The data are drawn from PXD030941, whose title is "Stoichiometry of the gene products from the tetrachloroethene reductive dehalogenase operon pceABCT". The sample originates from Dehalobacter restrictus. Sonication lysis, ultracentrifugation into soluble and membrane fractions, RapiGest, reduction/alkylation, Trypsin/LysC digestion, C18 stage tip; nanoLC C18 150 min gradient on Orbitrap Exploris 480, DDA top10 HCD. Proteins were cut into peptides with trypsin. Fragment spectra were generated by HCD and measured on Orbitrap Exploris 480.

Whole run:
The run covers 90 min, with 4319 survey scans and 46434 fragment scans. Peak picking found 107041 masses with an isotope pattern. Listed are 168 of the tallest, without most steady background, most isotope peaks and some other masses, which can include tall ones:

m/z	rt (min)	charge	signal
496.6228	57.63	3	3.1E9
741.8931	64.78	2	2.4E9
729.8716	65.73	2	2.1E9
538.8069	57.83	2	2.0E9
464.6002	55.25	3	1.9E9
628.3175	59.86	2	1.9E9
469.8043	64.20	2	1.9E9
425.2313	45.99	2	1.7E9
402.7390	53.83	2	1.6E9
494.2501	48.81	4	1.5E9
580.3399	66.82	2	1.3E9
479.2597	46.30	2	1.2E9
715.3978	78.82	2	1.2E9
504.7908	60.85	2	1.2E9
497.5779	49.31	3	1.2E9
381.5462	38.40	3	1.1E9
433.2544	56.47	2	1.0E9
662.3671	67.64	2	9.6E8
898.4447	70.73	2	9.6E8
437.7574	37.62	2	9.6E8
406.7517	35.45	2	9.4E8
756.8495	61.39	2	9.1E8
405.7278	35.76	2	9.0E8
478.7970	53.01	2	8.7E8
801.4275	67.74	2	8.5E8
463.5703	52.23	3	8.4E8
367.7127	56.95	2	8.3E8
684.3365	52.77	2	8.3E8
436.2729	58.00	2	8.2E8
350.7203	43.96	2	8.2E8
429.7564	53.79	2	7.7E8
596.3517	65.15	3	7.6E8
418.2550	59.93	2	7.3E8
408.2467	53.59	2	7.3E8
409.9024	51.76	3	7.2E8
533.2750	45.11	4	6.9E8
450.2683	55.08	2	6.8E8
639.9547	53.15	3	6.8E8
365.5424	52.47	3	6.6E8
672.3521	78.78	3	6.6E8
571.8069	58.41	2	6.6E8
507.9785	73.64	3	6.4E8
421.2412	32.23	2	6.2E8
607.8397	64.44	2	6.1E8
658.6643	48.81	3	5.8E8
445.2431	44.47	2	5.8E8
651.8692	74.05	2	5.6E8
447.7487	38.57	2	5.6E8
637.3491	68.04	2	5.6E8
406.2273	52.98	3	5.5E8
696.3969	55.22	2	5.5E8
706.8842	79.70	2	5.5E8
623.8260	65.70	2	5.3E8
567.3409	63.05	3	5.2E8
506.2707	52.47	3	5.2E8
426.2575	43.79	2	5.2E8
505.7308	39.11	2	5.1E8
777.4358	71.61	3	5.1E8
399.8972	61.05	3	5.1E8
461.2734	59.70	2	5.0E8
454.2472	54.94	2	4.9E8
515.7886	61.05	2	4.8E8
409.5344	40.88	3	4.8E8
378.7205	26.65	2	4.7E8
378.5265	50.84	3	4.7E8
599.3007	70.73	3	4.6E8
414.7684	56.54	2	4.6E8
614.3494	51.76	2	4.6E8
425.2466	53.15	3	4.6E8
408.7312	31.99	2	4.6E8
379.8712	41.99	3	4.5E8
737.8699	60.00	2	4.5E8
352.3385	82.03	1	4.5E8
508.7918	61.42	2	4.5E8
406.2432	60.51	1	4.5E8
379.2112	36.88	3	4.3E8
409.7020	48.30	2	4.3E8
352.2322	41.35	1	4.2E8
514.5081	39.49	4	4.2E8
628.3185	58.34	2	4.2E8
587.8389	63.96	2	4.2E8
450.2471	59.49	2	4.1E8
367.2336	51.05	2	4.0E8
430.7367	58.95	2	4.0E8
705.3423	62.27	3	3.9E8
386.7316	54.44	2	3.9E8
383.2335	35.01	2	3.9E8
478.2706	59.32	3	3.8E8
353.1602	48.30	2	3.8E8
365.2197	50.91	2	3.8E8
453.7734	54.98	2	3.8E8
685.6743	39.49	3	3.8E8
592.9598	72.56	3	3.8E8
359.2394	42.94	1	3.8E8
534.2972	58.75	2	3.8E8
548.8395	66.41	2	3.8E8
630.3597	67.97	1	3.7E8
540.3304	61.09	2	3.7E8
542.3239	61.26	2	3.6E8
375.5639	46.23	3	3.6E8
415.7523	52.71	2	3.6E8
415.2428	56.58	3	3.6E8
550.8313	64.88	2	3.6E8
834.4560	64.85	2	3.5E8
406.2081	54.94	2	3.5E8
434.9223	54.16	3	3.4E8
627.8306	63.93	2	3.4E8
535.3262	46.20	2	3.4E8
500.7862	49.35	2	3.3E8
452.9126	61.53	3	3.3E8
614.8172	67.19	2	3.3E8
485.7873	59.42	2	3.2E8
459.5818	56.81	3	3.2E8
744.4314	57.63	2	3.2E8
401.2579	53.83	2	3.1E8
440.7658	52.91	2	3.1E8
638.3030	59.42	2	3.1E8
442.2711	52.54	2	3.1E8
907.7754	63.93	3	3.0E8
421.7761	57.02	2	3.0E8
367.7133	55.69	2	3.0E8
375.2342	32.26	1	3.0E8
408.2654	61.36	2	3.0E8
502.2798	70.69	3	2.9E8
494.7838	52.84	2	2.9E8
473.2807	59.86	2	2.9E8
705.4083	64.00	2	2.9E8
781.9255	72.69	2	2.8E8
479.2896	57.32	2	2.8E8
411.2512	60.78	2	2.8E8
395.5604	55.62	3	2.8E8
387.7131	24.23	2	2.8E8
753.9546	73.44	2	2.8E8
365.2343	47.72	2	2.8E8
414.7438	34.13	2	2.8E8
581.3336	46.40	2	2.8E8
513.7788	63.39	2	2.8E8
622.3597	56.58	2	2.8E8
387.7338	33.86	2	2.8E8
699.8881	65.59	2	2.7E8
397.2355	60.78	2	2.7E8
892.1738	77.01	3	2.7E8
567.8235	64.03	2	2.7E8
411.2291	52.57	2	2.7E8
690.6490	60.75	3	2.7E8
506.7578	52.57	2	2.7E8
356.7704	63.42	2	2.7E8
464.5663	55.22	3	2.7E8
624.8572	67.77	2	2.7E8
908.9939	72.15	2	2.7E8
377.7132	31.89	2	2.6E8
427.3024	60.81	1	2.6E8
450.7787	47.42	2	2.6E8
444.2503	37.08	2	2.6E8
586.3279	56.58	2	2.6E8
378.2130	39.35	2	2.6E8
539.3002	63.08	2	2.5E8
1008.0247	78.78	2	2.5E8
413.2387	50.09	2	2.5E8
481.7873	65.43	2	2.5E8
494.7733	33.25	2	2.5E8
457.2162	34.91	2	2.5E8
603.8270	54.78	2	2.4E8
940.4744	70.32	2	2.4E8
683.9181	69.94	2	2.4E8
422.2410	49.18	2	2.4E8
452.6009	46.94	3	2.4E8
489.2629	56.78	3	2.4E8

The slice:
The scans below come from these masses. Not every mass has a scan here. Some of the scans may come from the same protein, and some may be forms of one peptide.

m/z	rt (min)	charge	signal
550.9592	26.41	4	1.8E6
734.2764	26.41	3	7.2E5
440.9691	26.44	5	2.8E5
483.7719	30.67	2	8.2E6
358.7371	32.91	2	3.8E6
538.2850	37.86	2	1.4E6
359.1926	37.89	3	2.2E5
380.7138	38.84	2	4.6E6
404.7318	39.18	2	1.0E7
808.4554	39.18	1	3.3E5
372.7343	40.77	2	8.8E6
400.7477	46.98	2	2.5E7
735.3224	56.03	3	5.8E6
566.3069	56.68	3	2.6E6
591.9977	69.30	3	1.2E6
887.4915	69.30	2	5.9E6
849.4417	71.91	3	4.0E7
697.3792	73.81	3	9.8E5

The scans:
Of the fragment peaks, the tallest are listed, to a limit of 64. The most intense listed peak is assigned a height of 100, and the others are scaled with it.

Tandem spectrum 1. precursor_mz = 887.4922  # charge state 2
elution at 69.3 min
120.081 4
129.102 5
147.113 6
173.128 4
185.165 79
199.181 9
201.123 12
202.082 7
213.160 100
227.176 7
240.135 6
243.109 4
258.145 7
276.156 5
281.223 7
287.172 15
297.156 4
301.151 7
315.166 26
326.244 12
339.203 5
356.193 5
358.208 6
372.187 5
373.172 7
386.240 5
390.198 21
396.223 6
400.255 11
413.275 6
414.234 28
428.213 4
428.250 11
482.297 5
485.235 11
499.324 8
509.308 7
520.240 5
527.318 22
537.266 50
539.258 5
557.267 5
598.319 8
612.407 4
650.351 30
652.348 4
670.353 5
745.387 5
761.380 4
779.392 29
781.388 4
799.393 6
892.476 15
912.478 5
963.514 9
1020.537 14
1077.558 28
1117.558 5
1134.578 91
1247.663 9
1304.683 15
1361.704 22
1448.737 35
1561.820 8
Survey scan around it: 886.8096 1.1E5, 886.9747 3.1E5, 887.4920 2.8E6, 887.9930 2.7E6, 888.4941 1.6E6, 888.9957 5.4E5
Peptide: VIISGGIGGGAIEIFNEK
Probability: 99%
Protein: Iron-sulfur cluster carrier protein (GQ588_01685, A0A857DFI4)
Explained peaks: 120.081 -> immonium F | 129.102 -> y1-H2O+ | 147.113 -> y1+ | 173.128 -> IS-CO internal | 185.165 -> a2+ | 199.181 -> II-CO internal | 201.123 -> IS internal | 202.082 -> SGG internal | 213.160 -> b2+ | 227.176 -> II internal | 243.109 -> GGGA internal | 258.145 -> y2-H2O+ | 276.156 -> y2+ | 315.166 -> ISGG internal | 326.244 -> b3+ | 372.187 -> y3-H2O+ | 373.172 -> y3-NH3+ | 390.198 -> y3+ | 413.275 -> b4+ | 499.324 -> a6+ | 509.308 -> b6-H2O+ | 520.240 -> y4-NH3+ | 527.318 -> b6+ | 537.266 -> y4+ | 650.351 -> y5+ | 761.380 -> y6-H2O+ | 779.392 -> y6+ | 892.476 -> y7+ | 963.514 -> y8+ | 1020.537 -> y9+ | 1077.558 -> y10+ | 1117.558 -> y11-NH3+ | 1134.578 -> y11+ | 1247.663 -> y12+ | 1304.683 -> y13+ | 1361.704 -> y14+ | 1448.737 -> y15+ | 1561.820 -> y16+

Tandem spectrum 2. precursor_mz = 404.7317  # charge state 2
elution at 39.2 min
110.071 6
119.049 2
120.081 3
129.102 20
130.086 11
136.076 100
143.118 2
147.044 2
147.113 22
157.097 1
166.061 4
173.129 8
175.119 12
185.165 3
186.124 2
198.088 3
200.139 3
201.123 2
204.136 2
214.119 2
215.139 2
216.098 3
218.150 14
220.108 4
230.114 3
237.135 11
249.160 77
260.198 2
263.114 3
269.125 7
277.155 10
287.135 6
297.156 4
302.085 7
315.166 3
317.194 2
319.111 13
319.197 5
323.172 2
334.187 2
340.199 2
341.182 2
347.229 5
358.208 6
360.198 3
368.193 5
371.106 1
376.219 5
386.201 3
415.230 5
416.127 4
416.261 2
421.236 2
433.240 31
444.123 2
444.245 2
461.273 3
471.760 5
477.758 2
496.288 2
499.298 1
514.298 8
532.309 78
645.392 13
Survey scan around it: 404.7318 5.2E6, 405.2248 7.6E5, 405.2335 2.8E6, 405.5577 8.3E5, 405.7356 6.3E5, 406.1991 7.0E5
Peptide: YIVGGTAK
Probability: 99%
Protein: Uncharacterized protein (GQ588_13295, A0A857DL58)
Explained peaks: 129.102 -> y1-H2O+ | 130.086 -> y1-NH3+ | 136.076 -> immonium Y | 147.113 -> y1+ | 157.097 -> VG internal | 198.088 -> GGT-H2O internal | 200.139 -> y2-H2O+ | 201.123 -> y2-NH3+ | 214.119 -> VGG internal | 216.098 -> GGT internal | 218.150 -> y2+ | 230.114 -> GTA internal | 249.160 -> a2+ | 277.155 -> b2+ | 287.135 -> GGTA internal | 315.166 -> VGGT internal | 319.197 -> y3+ | 358.208 -> b3-H2O+ | 376.219 -> b3+ | 415.230 -> b4-H2O+ | 433.240 -> b4+ | 514.298 -> y6-H2O+ | 532.309 -> y6+ | 645.392 -> y7+

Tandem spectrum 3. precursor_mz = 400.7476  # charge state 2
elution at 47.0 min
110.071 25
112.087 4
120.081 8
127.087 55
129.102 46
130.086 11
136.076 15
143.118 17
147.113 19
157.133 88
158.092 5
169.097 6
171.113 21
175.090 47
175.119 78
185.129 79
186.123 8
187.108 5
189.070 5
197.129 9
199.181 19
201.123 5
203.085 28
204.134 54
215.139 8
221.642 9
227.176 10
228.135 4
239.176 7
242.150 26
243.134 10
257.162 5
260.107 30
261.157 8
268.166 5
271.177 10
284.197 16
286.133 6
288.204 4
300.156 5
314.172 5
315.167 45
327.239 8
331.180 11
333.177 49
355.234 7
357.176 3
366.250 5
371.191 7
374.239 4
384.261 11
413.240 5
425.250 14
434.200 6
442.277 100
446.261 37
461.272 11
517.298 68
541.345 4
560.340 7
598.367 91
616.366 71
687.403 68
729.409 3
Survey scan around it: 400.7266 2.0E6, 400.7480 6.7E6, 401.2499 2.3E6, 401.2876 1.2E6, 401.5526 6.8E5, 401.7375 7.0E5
Peptide: IAVAIEGK
Probability: 99%
Protein: Iron-sulfur cluster carrier protein (GQ588_01685, A0A857DFI4)
Explained peaks: 129.102 -> y1-H2O+ | 130.086 -> y1-NH3+ | 143.118 -> AV-CO internal | 147.113 -> y1+ | 157.133 -> a2+ | 171.113 -> AV internal | 185.129 -> b2+ | 186.123 -> y2-H2O+ | 187.108 -> y2-NH3+ | 204.134 -> y2+ | 215.139 -> IE-CO internal | 242.150 -> AVA internal | 243.134 -> IE internal | 284.197 -> b3+ | 300.156 -> IEG internal | 314.172 -> AIE internal | 315.167 -> y3-H2O+ | 327.239 -> a4+ | 333.177 -> y3+ | 355.234 -> b4+ | 371.191 -> AIEG internal | 413.240 -> VAIE internal | 446.261 -> y4+ | 517.298 -> y5+ | 616.366 -> y6+ | 687.403 -> y7+
Looks chimeric with: AMGVPAVR, 2+, precursor 400.73. Ions: 175.119 -> y1+ | 203.085 -> b2+ | 260.107 -> b3+ | 442.277 -> y4+ | 541.345 -> y5+ | 598.367 -> y6+ | 729.409 -> y7+

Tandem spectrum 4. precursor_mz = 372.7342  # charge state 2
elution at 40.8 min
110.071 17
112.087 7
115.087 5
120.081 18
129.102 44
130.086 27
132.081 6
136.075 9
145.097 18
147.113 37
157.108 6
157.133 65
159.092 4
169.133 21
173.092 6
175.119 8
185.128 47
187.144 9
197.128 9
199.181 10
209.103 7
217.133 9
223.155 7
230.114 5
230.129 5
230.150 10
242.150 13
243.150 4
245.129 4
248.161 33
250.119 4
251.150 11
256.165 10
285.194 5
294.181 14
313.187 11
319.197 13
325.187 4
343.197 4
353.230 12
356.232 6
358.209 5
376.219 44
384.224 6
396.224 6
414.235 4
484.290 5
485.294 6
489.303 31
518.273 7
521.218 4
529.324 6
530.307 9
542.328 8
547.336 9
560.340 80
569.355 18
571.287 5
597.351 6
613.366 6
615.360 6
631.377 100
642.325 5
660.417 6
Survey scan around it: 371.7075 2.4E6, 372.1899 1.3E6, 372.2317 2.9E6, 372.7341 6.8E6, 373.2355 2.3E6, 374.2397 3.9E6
Peptide: IAALGATK
Probability: 99%
Protein: Uncharacterized protein (GQ588_13295, A0A857DL58)
Explained peaks: 129.102 -> y1-H2O+ | 130.086 -> y1-NH3+ | 145.097 -> AT-CO internal | 147.113 -> y1+ | 157.133 -> a2+ | 173.092 -> AT internal | 185.128 -> b2+ | 230.114 -> GAT internal | 230.150 -> y2-H2O+ | 242.150 -> ALG internal | 248.161 -> y2+ | 256.165 -> b3+ | 313.187 -> AALG internal | 319.197 -> y3+ | 343.197 -> LGAT internal | 358.209 -> y4-H2O+ | 376.219 -> y4+ | 489.303 -> y5+ | 542.328 -> y6-H2O+ | 560.340 -> y6+ | 613.366 -> y7-H2O+ | 631.377 -> y7+

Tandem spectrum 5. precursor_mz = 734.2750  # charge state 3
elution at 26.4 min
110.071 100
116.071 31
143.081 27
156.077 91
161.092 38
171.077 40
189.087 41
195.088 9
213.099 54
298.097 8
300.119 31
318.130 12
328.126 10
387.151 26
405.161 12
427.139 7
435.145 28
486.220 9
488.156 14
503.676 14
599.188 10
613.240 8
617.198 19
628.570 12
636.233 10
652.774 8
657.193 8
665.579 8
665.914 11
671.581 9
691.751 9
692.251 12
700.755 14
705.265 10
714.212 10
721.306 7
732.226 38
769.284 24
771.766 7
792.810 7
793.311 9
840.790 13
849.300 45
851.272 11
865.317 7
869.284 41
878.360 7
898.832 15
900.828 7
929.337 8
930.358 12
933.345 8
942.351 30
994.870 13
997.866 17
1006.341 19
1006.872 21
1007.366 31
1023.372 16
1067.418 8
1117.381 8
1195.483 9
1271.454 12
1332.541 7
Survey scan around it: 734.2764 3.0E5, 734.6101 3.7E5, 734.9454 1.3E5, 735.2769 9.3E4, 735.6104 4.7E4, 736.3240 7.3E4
Peptide: STESVC(+57.02)HEHQHHDEC(+57.02)DGH
Probability: 99%
Protein: Iron-sulfur cluster carrier protein (GQ588_01685, A0A857DFI4)
Explained peaks: 110.071 -> immonium H | 156.077 -> y1+ | 161.092 -> a2+ | 171.077 -> b2-H2O+ | 189.087 -> b2+ | 195.088 -> y2-H2O+ | 213.099 -> y2+ | 298.097 -> C(+57.02)H internal | 300.119 -> b3-H2O+ | 318.130 -> b3+ | 328.126 -> y3+ | 387.151 -> b4-H2O+ | 405.161 -> b4+ | 427.139 -> C(+57.02)HE internal | 435.145 -> y7++ | 486.220 -> b5-H2O+ | 488.156 -> y4+ | 503.676 -> y8++ | 599.188 -> y5-H2O+ | 617.198 -> y5+ | 628.570 -> y15+++ | 636.233 -> y10++ | 671.581 -> y16+++ | 691.751 -> y11-H2O++ | 692.251 -> y11-H2O++ 13C | 700.755 -> y11++ | 705.265 -> y17+++ | 714.212 -> y6-H2O+ | 732.226 -> y6+ | 769.284 -> y12++ | 792.810 -> b13++ | 793.311 -> b13++ 13C | 840.790 -> y13-NH3++ | 849.300 -> y13++ | 851.272 -> y7-H2O+ | 869.284 -> y7+ | 898.832 -> y14++ | 930.358 -> b8+ | 933.345 -> y15-H2O++ | 942.351 -> y15++ | 994.870 -> b16++ | 997.866 -> y16-H2O++ | 1006.341 -> y8+ | 1006.872 -> y16++ | 1007.366 -> y16++ 13C | 1023.372 -> b17++ | 1067.418 -> b9+ | 1117.381 -> y9-NH3+ | 1195.483 -> b10+ | 1271.454 -> y10+ | 1332.541 -> b11+

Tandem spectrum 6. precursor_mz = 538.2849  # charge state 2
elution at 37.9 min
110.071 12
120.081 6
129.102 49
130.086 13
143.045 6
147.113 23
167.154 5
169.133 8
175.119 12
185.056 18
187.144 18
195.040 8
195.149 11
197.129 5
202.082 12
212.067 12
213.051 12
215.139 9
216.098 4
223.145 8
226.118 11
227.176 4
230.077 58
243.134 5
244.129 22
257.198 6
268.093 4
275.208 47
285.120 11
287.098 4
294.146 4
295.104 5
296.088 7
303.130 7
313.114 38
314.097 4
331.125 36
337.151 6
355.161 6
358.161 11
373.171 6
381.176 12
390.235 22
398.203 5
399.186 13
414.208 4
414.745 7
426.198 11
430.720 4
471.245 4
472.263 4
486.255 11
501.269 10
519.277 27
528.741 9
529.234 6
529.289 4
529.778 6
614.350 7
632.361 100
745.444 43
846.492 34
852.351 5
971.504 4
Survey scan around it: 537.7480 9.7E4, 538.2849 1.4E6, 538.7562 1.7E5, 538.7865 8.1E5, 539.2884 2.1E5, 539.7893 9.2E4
Peptide: DNTILEDKK
Probability: 99%
Protein: Iron-sulfur cluster carrier protein (GQ588_01685, A0A857DFI4)
Explained peaks: 129.102 -> y1-H2O+ | 130.086 -> y1-NH3+ | 147.113 -> y1+ | 187.144 -> TI-CO internal | 197.129 -> TI-H2O internal | 202.082 -> a2+ | 212.067 -> b2-H2O+ | 213.051 -> b2-NH3+ | 215.139 -> TI internal | 216.098 -> NT internal | 227.176 -> IL internal | 230.077 -> b2+ | 243.134 -> LE internal | 244.129 -> DK internal | 257.198 -> y2-H2O+ | 275.208 -> y2+ | 303.130 -> a3+ | 313.114 -> b3-H2O+ | 314.097 -> b3-NH3+ | 331.125 -> b3+ | 355.161 -> EDK-H2O internal | 358.161 -> LED internal | 373.171 -> EDK internal | 390.235 -> y3+ | 414.745 -> y7-H2O++ | 426.198 -> b4-H2O+ | 471.245 -> ILED internal | 472.263 -> y8-NH3++ | 486.255 -> LEDK internal | 501.269 -> y4-H2O+ | 519.277 -> y4+ | 614.350 -> y5-H2O+ | 632.361 -> y5+ | 745.444 -> y6+ | 846.492 -> y7+

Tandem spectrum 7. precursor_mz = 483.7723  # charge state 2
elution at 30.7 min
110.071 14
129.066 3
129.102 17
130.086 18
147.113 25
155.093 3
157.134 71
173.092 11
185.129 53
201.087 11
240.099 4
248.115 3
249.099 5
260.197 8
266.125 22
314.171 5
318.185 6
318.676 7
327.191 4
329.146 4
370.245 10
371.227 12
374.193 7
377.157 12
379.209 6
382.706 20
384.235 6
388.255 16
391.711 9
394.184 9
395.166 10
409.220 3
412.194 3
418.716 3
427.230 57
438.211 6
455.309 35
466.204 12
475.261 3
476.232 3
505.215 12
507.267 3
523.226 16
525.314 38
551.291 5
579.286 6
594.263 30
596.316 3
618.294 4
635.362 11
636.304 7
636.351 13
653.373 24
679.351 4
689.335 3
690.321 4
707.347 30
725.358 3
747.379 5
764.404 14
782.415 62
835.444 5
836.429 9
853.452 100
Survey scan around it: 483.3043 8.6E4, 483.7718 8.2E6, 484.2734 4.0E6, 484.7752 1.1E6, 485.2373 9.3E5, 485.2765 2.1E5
Peptide: IAEQHQLK
Probability: 99%
Protein: Iron-sulfur cluster carrier protein (GQ588_01685, A0A857DFI4)
Explained peaks: 110.071 -> immonium H | 129.102 -> y1-H2O+ | 130.086 -> y1-NH3+ | 147.113 -> y1+ | 157.134 -> a2+ | 173.092 -> AE-CO internal | 185.129 -> b2+ | 201.087 -> AE internal | 260.197 -> y2+ | 266.125 -> QH internal | 314.171 -> b3+ | 318.676 -> y5-NH3++ | 327.191 -> y5++ | 329.146 -> AEQ internal | 370.245 -> y3-H2O+ | 371.227 -> y3-NH3+ | 377.157 -> EQH-H2O internal | 379.209 -> HQL internal | 382.706 -> y6-H2O++ | 388.255 -> y3+ | 391.711 -> y6++ | 394.184 -> QHQ internal | 395.166 -> EQH internal | 418.716 -> y7-NH3++ | 427.230 -> y7++ | 466.204 -> AEQH internal | 475.261 -> precursor-NH3++ | 507.267 -> QHQL internal | 523.226 -> EQHQ internal | 525.314 -> y4+ | 551.291 -> a5+ | 579.286 -> b5+ | 636.351 -> y5-NH3+ | 653.373 -> y5+ | 679.351 -> a6+ | 689.335 -> b6-H2O+ | 690.321 -> b6-NH3+ | 707.347 -> b6+ | 764.404 -> y6-H2O+ | 782.415 -> y6+ | 835.444 -> y7-H2O+ | 836.429 -> y7-NH3+ | 853.452 -> y7+

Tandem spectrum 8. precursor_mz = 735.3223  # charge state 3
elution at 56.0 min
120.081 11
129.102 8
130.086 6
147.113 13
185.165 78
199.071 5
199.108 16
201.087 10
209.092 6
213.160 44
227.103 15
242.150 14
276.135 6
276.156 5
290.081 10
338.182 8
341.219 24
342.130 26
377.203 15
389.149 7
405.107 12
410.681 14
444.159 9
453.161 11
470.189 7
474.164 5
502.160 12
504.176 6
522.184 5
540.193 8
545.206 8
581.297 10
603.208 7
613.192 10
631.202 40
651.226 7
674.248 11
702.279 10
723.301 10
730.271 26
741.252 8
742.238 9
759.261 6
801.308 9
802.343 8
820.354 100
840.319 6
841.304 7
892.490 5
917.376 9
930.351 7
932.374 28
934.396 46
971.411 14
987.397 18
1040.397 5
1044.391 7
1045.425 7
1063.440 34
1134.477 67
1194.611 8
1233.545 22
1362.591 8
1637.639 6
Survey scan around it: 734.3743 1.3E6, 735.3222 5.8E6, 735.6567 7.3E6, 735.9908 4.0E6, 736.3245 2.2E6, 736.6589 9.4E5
Peptide: unassigned

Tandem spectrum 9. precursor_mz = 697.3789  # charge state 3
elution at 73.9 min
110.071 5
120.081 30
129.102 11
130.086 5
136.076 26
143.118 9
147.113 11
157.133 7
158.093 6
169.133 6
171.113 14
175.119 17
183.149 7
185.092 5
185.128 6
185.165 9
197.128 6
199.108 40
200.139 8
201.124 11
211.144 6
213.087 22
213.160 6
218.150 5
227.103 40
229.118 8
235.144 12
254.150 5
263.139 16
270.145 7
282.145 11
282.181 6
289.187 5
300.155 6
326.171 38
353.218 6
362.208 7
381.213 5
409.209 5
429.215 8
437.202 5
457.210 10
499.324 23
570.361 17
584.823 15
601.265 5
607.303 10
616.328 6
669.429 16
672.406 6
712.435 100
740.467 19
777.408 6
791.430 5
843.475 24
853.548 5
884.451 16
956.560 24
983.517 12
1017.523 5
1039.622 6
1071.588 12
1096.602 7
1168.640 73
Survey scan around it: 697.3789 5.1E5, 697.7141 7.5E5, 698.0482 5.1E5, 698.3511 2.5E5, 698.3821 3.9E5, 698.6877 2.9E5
Peptide: VYVANGVSC(+57.02)VDALAVAPLAAK via the M+2 peak
Probability: 98%
Protein: Uncharacterized protein (GQ588_13295, A0A857DL58)
Explained peaks: 129.102 -> y1-H2O+ | 130.086 -> y1-NH3+ | 136.076 -> immonium Y | 147.113 -> y1+ | 200.139 -> y2-H2O+ | 201.124 -> y2-NH3+ | 218.150 -> y2+ | 235.144 -> a2+ | 263.139 -> b2+ | 282.181 -> APL internal | 289.187 -> y3+ | 300.155 -> DAL internal | 353.218 -> APLA internal | 362.208 -> b3+ | 499.324 -> y5+ | 570.361 -> y6+ | 669.429 -> y7+ | 740.467 -> y8+ | 853.548 -> y9+ | 1039.622 -> y11+

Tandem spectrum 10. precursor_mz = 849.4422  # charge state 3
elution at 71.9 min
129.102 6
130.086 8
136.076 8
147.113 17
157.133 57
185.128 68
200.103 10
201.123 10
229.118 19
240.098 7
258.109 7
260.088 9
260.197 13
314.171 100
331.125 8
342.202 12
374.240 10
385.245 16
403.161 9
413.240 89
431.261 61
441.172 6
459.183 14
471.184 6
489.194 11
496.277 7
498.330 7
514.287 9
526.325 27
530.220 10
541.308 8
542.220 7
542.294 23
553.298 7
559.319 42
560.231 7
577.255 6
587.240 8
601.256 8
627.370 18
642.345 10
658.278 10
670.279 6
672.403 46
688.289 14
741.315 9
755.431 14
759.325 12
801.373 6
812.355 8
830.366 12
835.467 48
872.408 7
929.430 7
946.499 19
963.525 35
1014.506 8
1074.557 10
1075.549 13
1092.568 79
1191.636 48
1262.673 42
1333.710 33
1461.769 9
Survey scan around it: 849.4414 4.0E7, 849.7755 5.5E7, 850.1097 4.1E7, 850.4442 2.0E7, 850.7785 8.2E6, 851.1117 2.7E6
Peptide: AIEVITGASGDAQAAVEQYLQGNLK
Probability: 99%
Protein: Iron-sulfur cluster carrier protein (GQ588_01685, A0A857DFI4)
Explained peaks: 129.102 -> y1-H2O+ | 130.086 -> y1-NH3+ | 136.076 -> immonium Y | 147.113 -> y1+ | 157.133 -> a2+ | 185.128 -> b2+ | 200.103 -> AQ internal | 201.123 -> EV-CO internal | 229.118 -> EV internal | 240.098 -> EQ-H2O internal | 258.109 -> EQ internal | 260.088 -> SGD internal | 260.197 -> y2+ | 314.171 -> b3+ | 331.125 -> ASGD internal | 342.202 -> IEV internal | 374.240 -> y3+ | 385.245 -> a4+ | 413.240 -> b4+ | 431.261 -> y4+ | 498.330 -> a5+ | 526.325 -> b5+ | 542.294 -> y5-NH3+ | 559.319 -> y5+ | 627.370 -> b6+ | 672.403 -> y6+ | 755.431 -> b8+ | 835.467 -> y7+ | 946.499 -> y8-NH3+ | 963.525 -> y8+ | 1014.506 -> b11+ | 1074.557 -> y9-H2O+ | 1075.549 -> y9-NH3+ | 1092.568 -> y9+ | 1191.636 -> y10+ | 1262.673 -> y11+ | 1333.710 -> y12+ | 1461.769 -> y13+

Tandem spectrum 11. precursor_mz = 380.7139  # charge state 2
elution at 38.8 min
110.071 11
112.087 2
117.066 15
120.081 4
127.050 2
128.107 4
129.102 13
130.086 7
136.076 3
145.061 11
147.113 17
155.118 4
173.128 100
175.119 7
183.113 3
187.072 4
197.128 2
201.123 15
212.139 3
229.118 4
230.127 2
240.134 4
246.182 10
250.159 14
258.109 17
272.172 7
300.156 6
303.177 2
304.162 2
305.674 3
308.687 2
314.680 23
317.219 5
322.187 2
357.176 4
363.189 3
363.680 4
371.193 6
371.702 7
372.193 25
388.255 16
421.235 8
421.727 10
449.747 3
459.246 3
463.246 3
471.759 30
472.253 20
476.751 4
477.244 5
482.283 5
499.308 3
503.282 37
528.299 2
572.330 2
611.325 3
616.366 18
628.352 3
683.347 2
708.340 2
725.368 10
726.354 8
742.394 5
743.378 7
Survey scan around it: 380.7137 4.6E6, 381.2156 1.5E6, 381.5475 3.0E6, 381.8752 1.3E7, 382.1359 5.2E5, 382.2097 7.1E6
Peptide: GSLDAAVK
Probability: 95%
Protein: Uncharacterized protein (GQ588_13295, A0A857DL58)
Explained peaks: 117.066 -> a2+ | 127.050 -> b2-H2O+ | 129.102 -> y1-H2O+ | 130.086 -> y1-NH3+ | 145.061 -> b2+ | 147.113 -> y1+ | 240.134 -> b3-H2O+ | 246.182 -> y2+ | 258.109 -> DAA internal | 300.156 -> LDA internal | 308.687 -> y6++ | 317.219 -> y3+ | 357.176 -> DAAV internal | 371.193 -> LDAA internal | 388.255 -> y4+ | 503.282 -> y5+ | 616.366 -> y6+

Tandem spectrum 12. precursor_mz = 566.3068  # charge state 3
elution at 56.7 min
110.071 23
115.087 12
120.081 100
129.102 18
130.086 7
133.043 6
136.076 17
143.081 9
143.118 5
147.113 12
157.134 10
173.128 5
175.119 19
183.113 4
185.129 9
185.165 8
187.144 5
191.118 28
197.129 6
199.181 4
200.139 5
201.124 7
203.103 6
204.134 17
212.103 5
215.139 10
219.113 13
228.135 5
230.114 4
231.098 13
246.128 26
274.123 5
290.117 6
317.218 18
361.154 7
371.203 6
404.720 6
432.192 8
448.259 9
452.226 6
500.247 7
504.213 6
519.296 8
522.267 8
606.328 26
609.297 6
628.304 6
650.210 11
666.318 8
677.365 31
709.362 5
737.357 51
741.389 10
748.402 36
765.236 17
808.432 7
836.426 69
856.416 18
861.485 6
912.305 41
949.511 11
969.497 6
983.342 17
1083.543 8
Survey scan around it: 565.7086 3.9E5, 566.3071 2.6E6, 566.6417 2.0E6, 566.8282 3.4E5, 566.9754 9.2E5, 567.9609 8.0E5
Peptide: AAEIHSGAVIAASAMIGK
Probability: 99%
Protein: Transferase (GQ588_13360, A0A857DNC7)
Explained peaks: 110.071 -> immonium H | 115.087 -> a2+ | 129.102 -> y1-H2O+ | 130.086 -> y1-NH3+ | 143.081 -> b2+ | 147.113 -> y1+ | 157.134 -> IA-CO internal | 185.129 -> IA internal | 204.134 -> y2+ | 212.103 -> AAS-H2O internal | 228.135 -> GAV internal | 230.114 -> AAS internal | 290.117 -> SAM internal | 317.218 -> y3+ | 361.154 -> ASAM internal | 448.259 -> y4+ | 519.296 -> y5+ | 522.267 -> b5+ | 606.328 -> y6+ | 609.297 -> b6+ | 666.318 -> b7+ | 677.365 -> y7+ | 709.362 -> a8+ | 737.357 -> b8+ | 748.402 -> y8+ | 808.432 -> a9+ | 836.426 -> b9+ | 861.485 -> y9+ | 949.511 -> b10+
Looks chimeric with: C(+57.02)LTEINLDLQESHK, 3+, precursor 567.28. Ions: 274.123 -> b2+ | 371.203 -> y3+ | 500.247 -> y4+ | 504.213 -> b4+ | 628.304 -> y5+ | 741.389 -> y6+ | 856.416 -> y7+ | 969.497 -> y8+ | 1083.543 -> y9+

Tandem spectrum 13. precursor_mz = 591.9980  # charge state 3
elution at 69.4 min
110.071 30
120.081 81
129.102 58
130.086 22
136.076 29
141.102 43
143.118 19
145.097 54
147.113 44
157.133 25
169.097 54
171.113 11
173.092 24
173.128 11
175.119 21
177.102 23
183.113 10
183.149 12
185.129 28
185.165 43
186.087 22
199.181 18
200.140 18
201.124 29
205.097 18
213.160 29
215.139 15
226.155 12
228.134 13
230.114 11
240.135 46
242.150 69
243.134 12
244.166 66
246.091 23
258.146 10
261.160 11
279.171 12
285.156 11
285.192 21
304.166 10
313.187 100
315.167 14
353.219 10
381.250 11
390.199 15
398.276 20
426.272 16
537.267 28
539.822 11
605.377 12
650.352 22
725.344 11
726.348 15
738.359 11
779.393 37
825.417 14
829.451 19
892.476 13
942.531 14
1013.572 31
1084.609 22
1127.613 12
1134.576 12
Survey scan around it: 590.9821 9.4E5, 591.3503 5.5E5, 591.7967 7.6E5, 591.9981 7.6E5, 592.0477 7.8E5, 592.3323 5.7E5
The same neutral mass as scan 1, at another charge and at about the same time. Shared peaks include that scan's b2+, y1+, y3+, y4+, y5+, y6+, y7+ and y11+.
Peptide: VIISGGIGGGAIEIFNEK
Probability: 90%
Protein: Iron-sulfur cluster carrier protein (GQ588_01685, A0A857DFI4)
Explained peaks: 120.081 -> immonium F | 129.102 -> y1-H2O+ | 130.086 -> y1-NH3+ | 147.113 -> y1+ | 185.165 -> a2+ | 186.087 -> GGA internal | 213.160 -> b2+ | 228.134 -> GGI internal | 242.150 -> GAI internal | 258.146 -> y2-H2O+ | 285.156 -> GGIG internal | 315.167 -> ISGG internal | 390.199 -> y3+ | 537.267 -> y4+ | 650.352 -> y5+ | 779.393 -> y6+ | 829.451 -> y17-NH3++ | 892.476 -> y7+ | 1134.576 -> y11+

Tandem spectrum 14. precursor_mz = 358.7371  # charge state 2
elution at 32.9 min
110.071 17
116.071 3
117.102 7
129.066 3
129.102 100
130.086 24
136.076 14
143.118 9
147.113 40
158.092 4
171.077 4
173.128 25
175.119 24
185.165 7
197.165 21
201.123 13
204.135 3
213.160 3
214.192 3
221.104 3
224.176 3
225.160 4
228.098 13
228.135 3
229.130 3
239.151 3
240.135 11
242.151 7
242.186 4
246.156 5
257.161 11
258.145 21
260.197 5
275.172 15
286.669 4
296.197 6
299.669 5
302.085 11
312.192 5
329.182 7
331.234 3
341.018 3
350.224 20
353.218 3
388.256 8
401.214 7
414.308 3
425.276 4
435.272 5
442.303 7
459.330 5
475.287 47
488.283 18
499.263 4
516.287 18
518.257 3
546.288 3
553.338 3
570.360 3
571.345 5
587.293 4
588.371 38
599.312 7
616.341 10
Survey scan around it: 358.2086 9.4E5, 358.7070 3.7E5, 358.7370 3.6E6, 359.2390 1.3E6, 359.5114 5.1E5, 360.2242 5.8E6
Peptide: no confident match

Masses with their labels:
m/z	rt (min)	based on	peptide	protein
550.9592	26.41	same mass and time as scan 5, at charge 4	STESVC(+57.02)HEHQHHDEC(+57.02)DGH	Iron-sulfur cluster carrier protein (A0A857DFI4)
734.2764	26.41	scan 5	STESVC(+57.02)HEHQHHDEC(+57.02)DGH	Iron-sulfur cluster carrier protein (A0A857DFI4)
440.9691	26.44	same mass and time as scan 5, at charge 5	STESVC(+57.02)HEHQHHDEC(+57.02)DGH	Iron-sulfur cluster carrier protein (A0A857DFI4)
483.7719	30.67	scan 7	IAEQHQLK	Iron-sulfur cluster carrier protein (A0A857DFI4)
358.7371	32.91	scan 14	not assigned	-
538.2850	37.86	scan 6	DNTILEDKK	Iron-sulfur cluster carrier protein (A0A857DFI4)
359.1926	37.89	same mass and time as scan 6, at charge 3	DNTILEDKK	Iron-sulfur cluster carrier protein (A0A857DFI4)
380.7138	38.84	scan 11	GSLDAAVK	Uncharacterized protein (A0A857DL58)
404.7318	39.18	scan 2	YIVGGTAK	Uncharacterized protein (A0A857DL58)
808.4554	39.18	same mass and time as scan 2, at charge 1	YIVGGTAK	Uncharacterized protein (A0A857DL58)
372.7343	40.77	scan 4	IAALGATK	Uncharacterized protein (A0A857DL58)
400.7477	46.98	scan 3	IAVAIEGK	Iron-sulfur cluster carrier protein (A0A857DFI4)
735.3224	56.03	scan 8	not assigned	-
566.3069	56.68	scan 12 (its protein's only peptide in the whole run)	AAEIHSGAVIAASAMIGK	Transferase (A0A857DNC7) (rests on one peptide)
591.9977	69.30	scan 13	VIISGGIGGGAIEIFNEK	Iron-sulfur cluster carrier protein (A0A857DFI4)
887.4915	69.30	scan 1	VIISGGIGGGAIEIFNEK	Iron-sulfur cluster carrier protein (A0A857DFI4)
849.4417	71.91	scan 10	AIEVITGASGDAQAAVEQYLQGNLK	Iron-sulfur cluster carrier protein (A0A857DFI4)
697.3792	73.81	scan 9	VYVANGVSC(+57.02)VDALAVAPLAAK via the M+2 peak	Uncharacterized protein (A0A857DL58)

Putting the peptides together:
- Scans 1, 3, 5, 6, 7, 10 and 13: 6 peptides of Iron-sulfur cluster carrier protein (GQ588_01685, A0A857DFI4). These scans cover residues 230-237, 280-288, 296-303 and 352-412 of its 412 residues.
- Scans 2, 4, 9 and 11: 4 peptides of Uncharacterized protein (GQ588_13295, A0A857DL58). These scans cover residues 91-98, 101-108, 201-208 and 241-261 of its 1072 residues.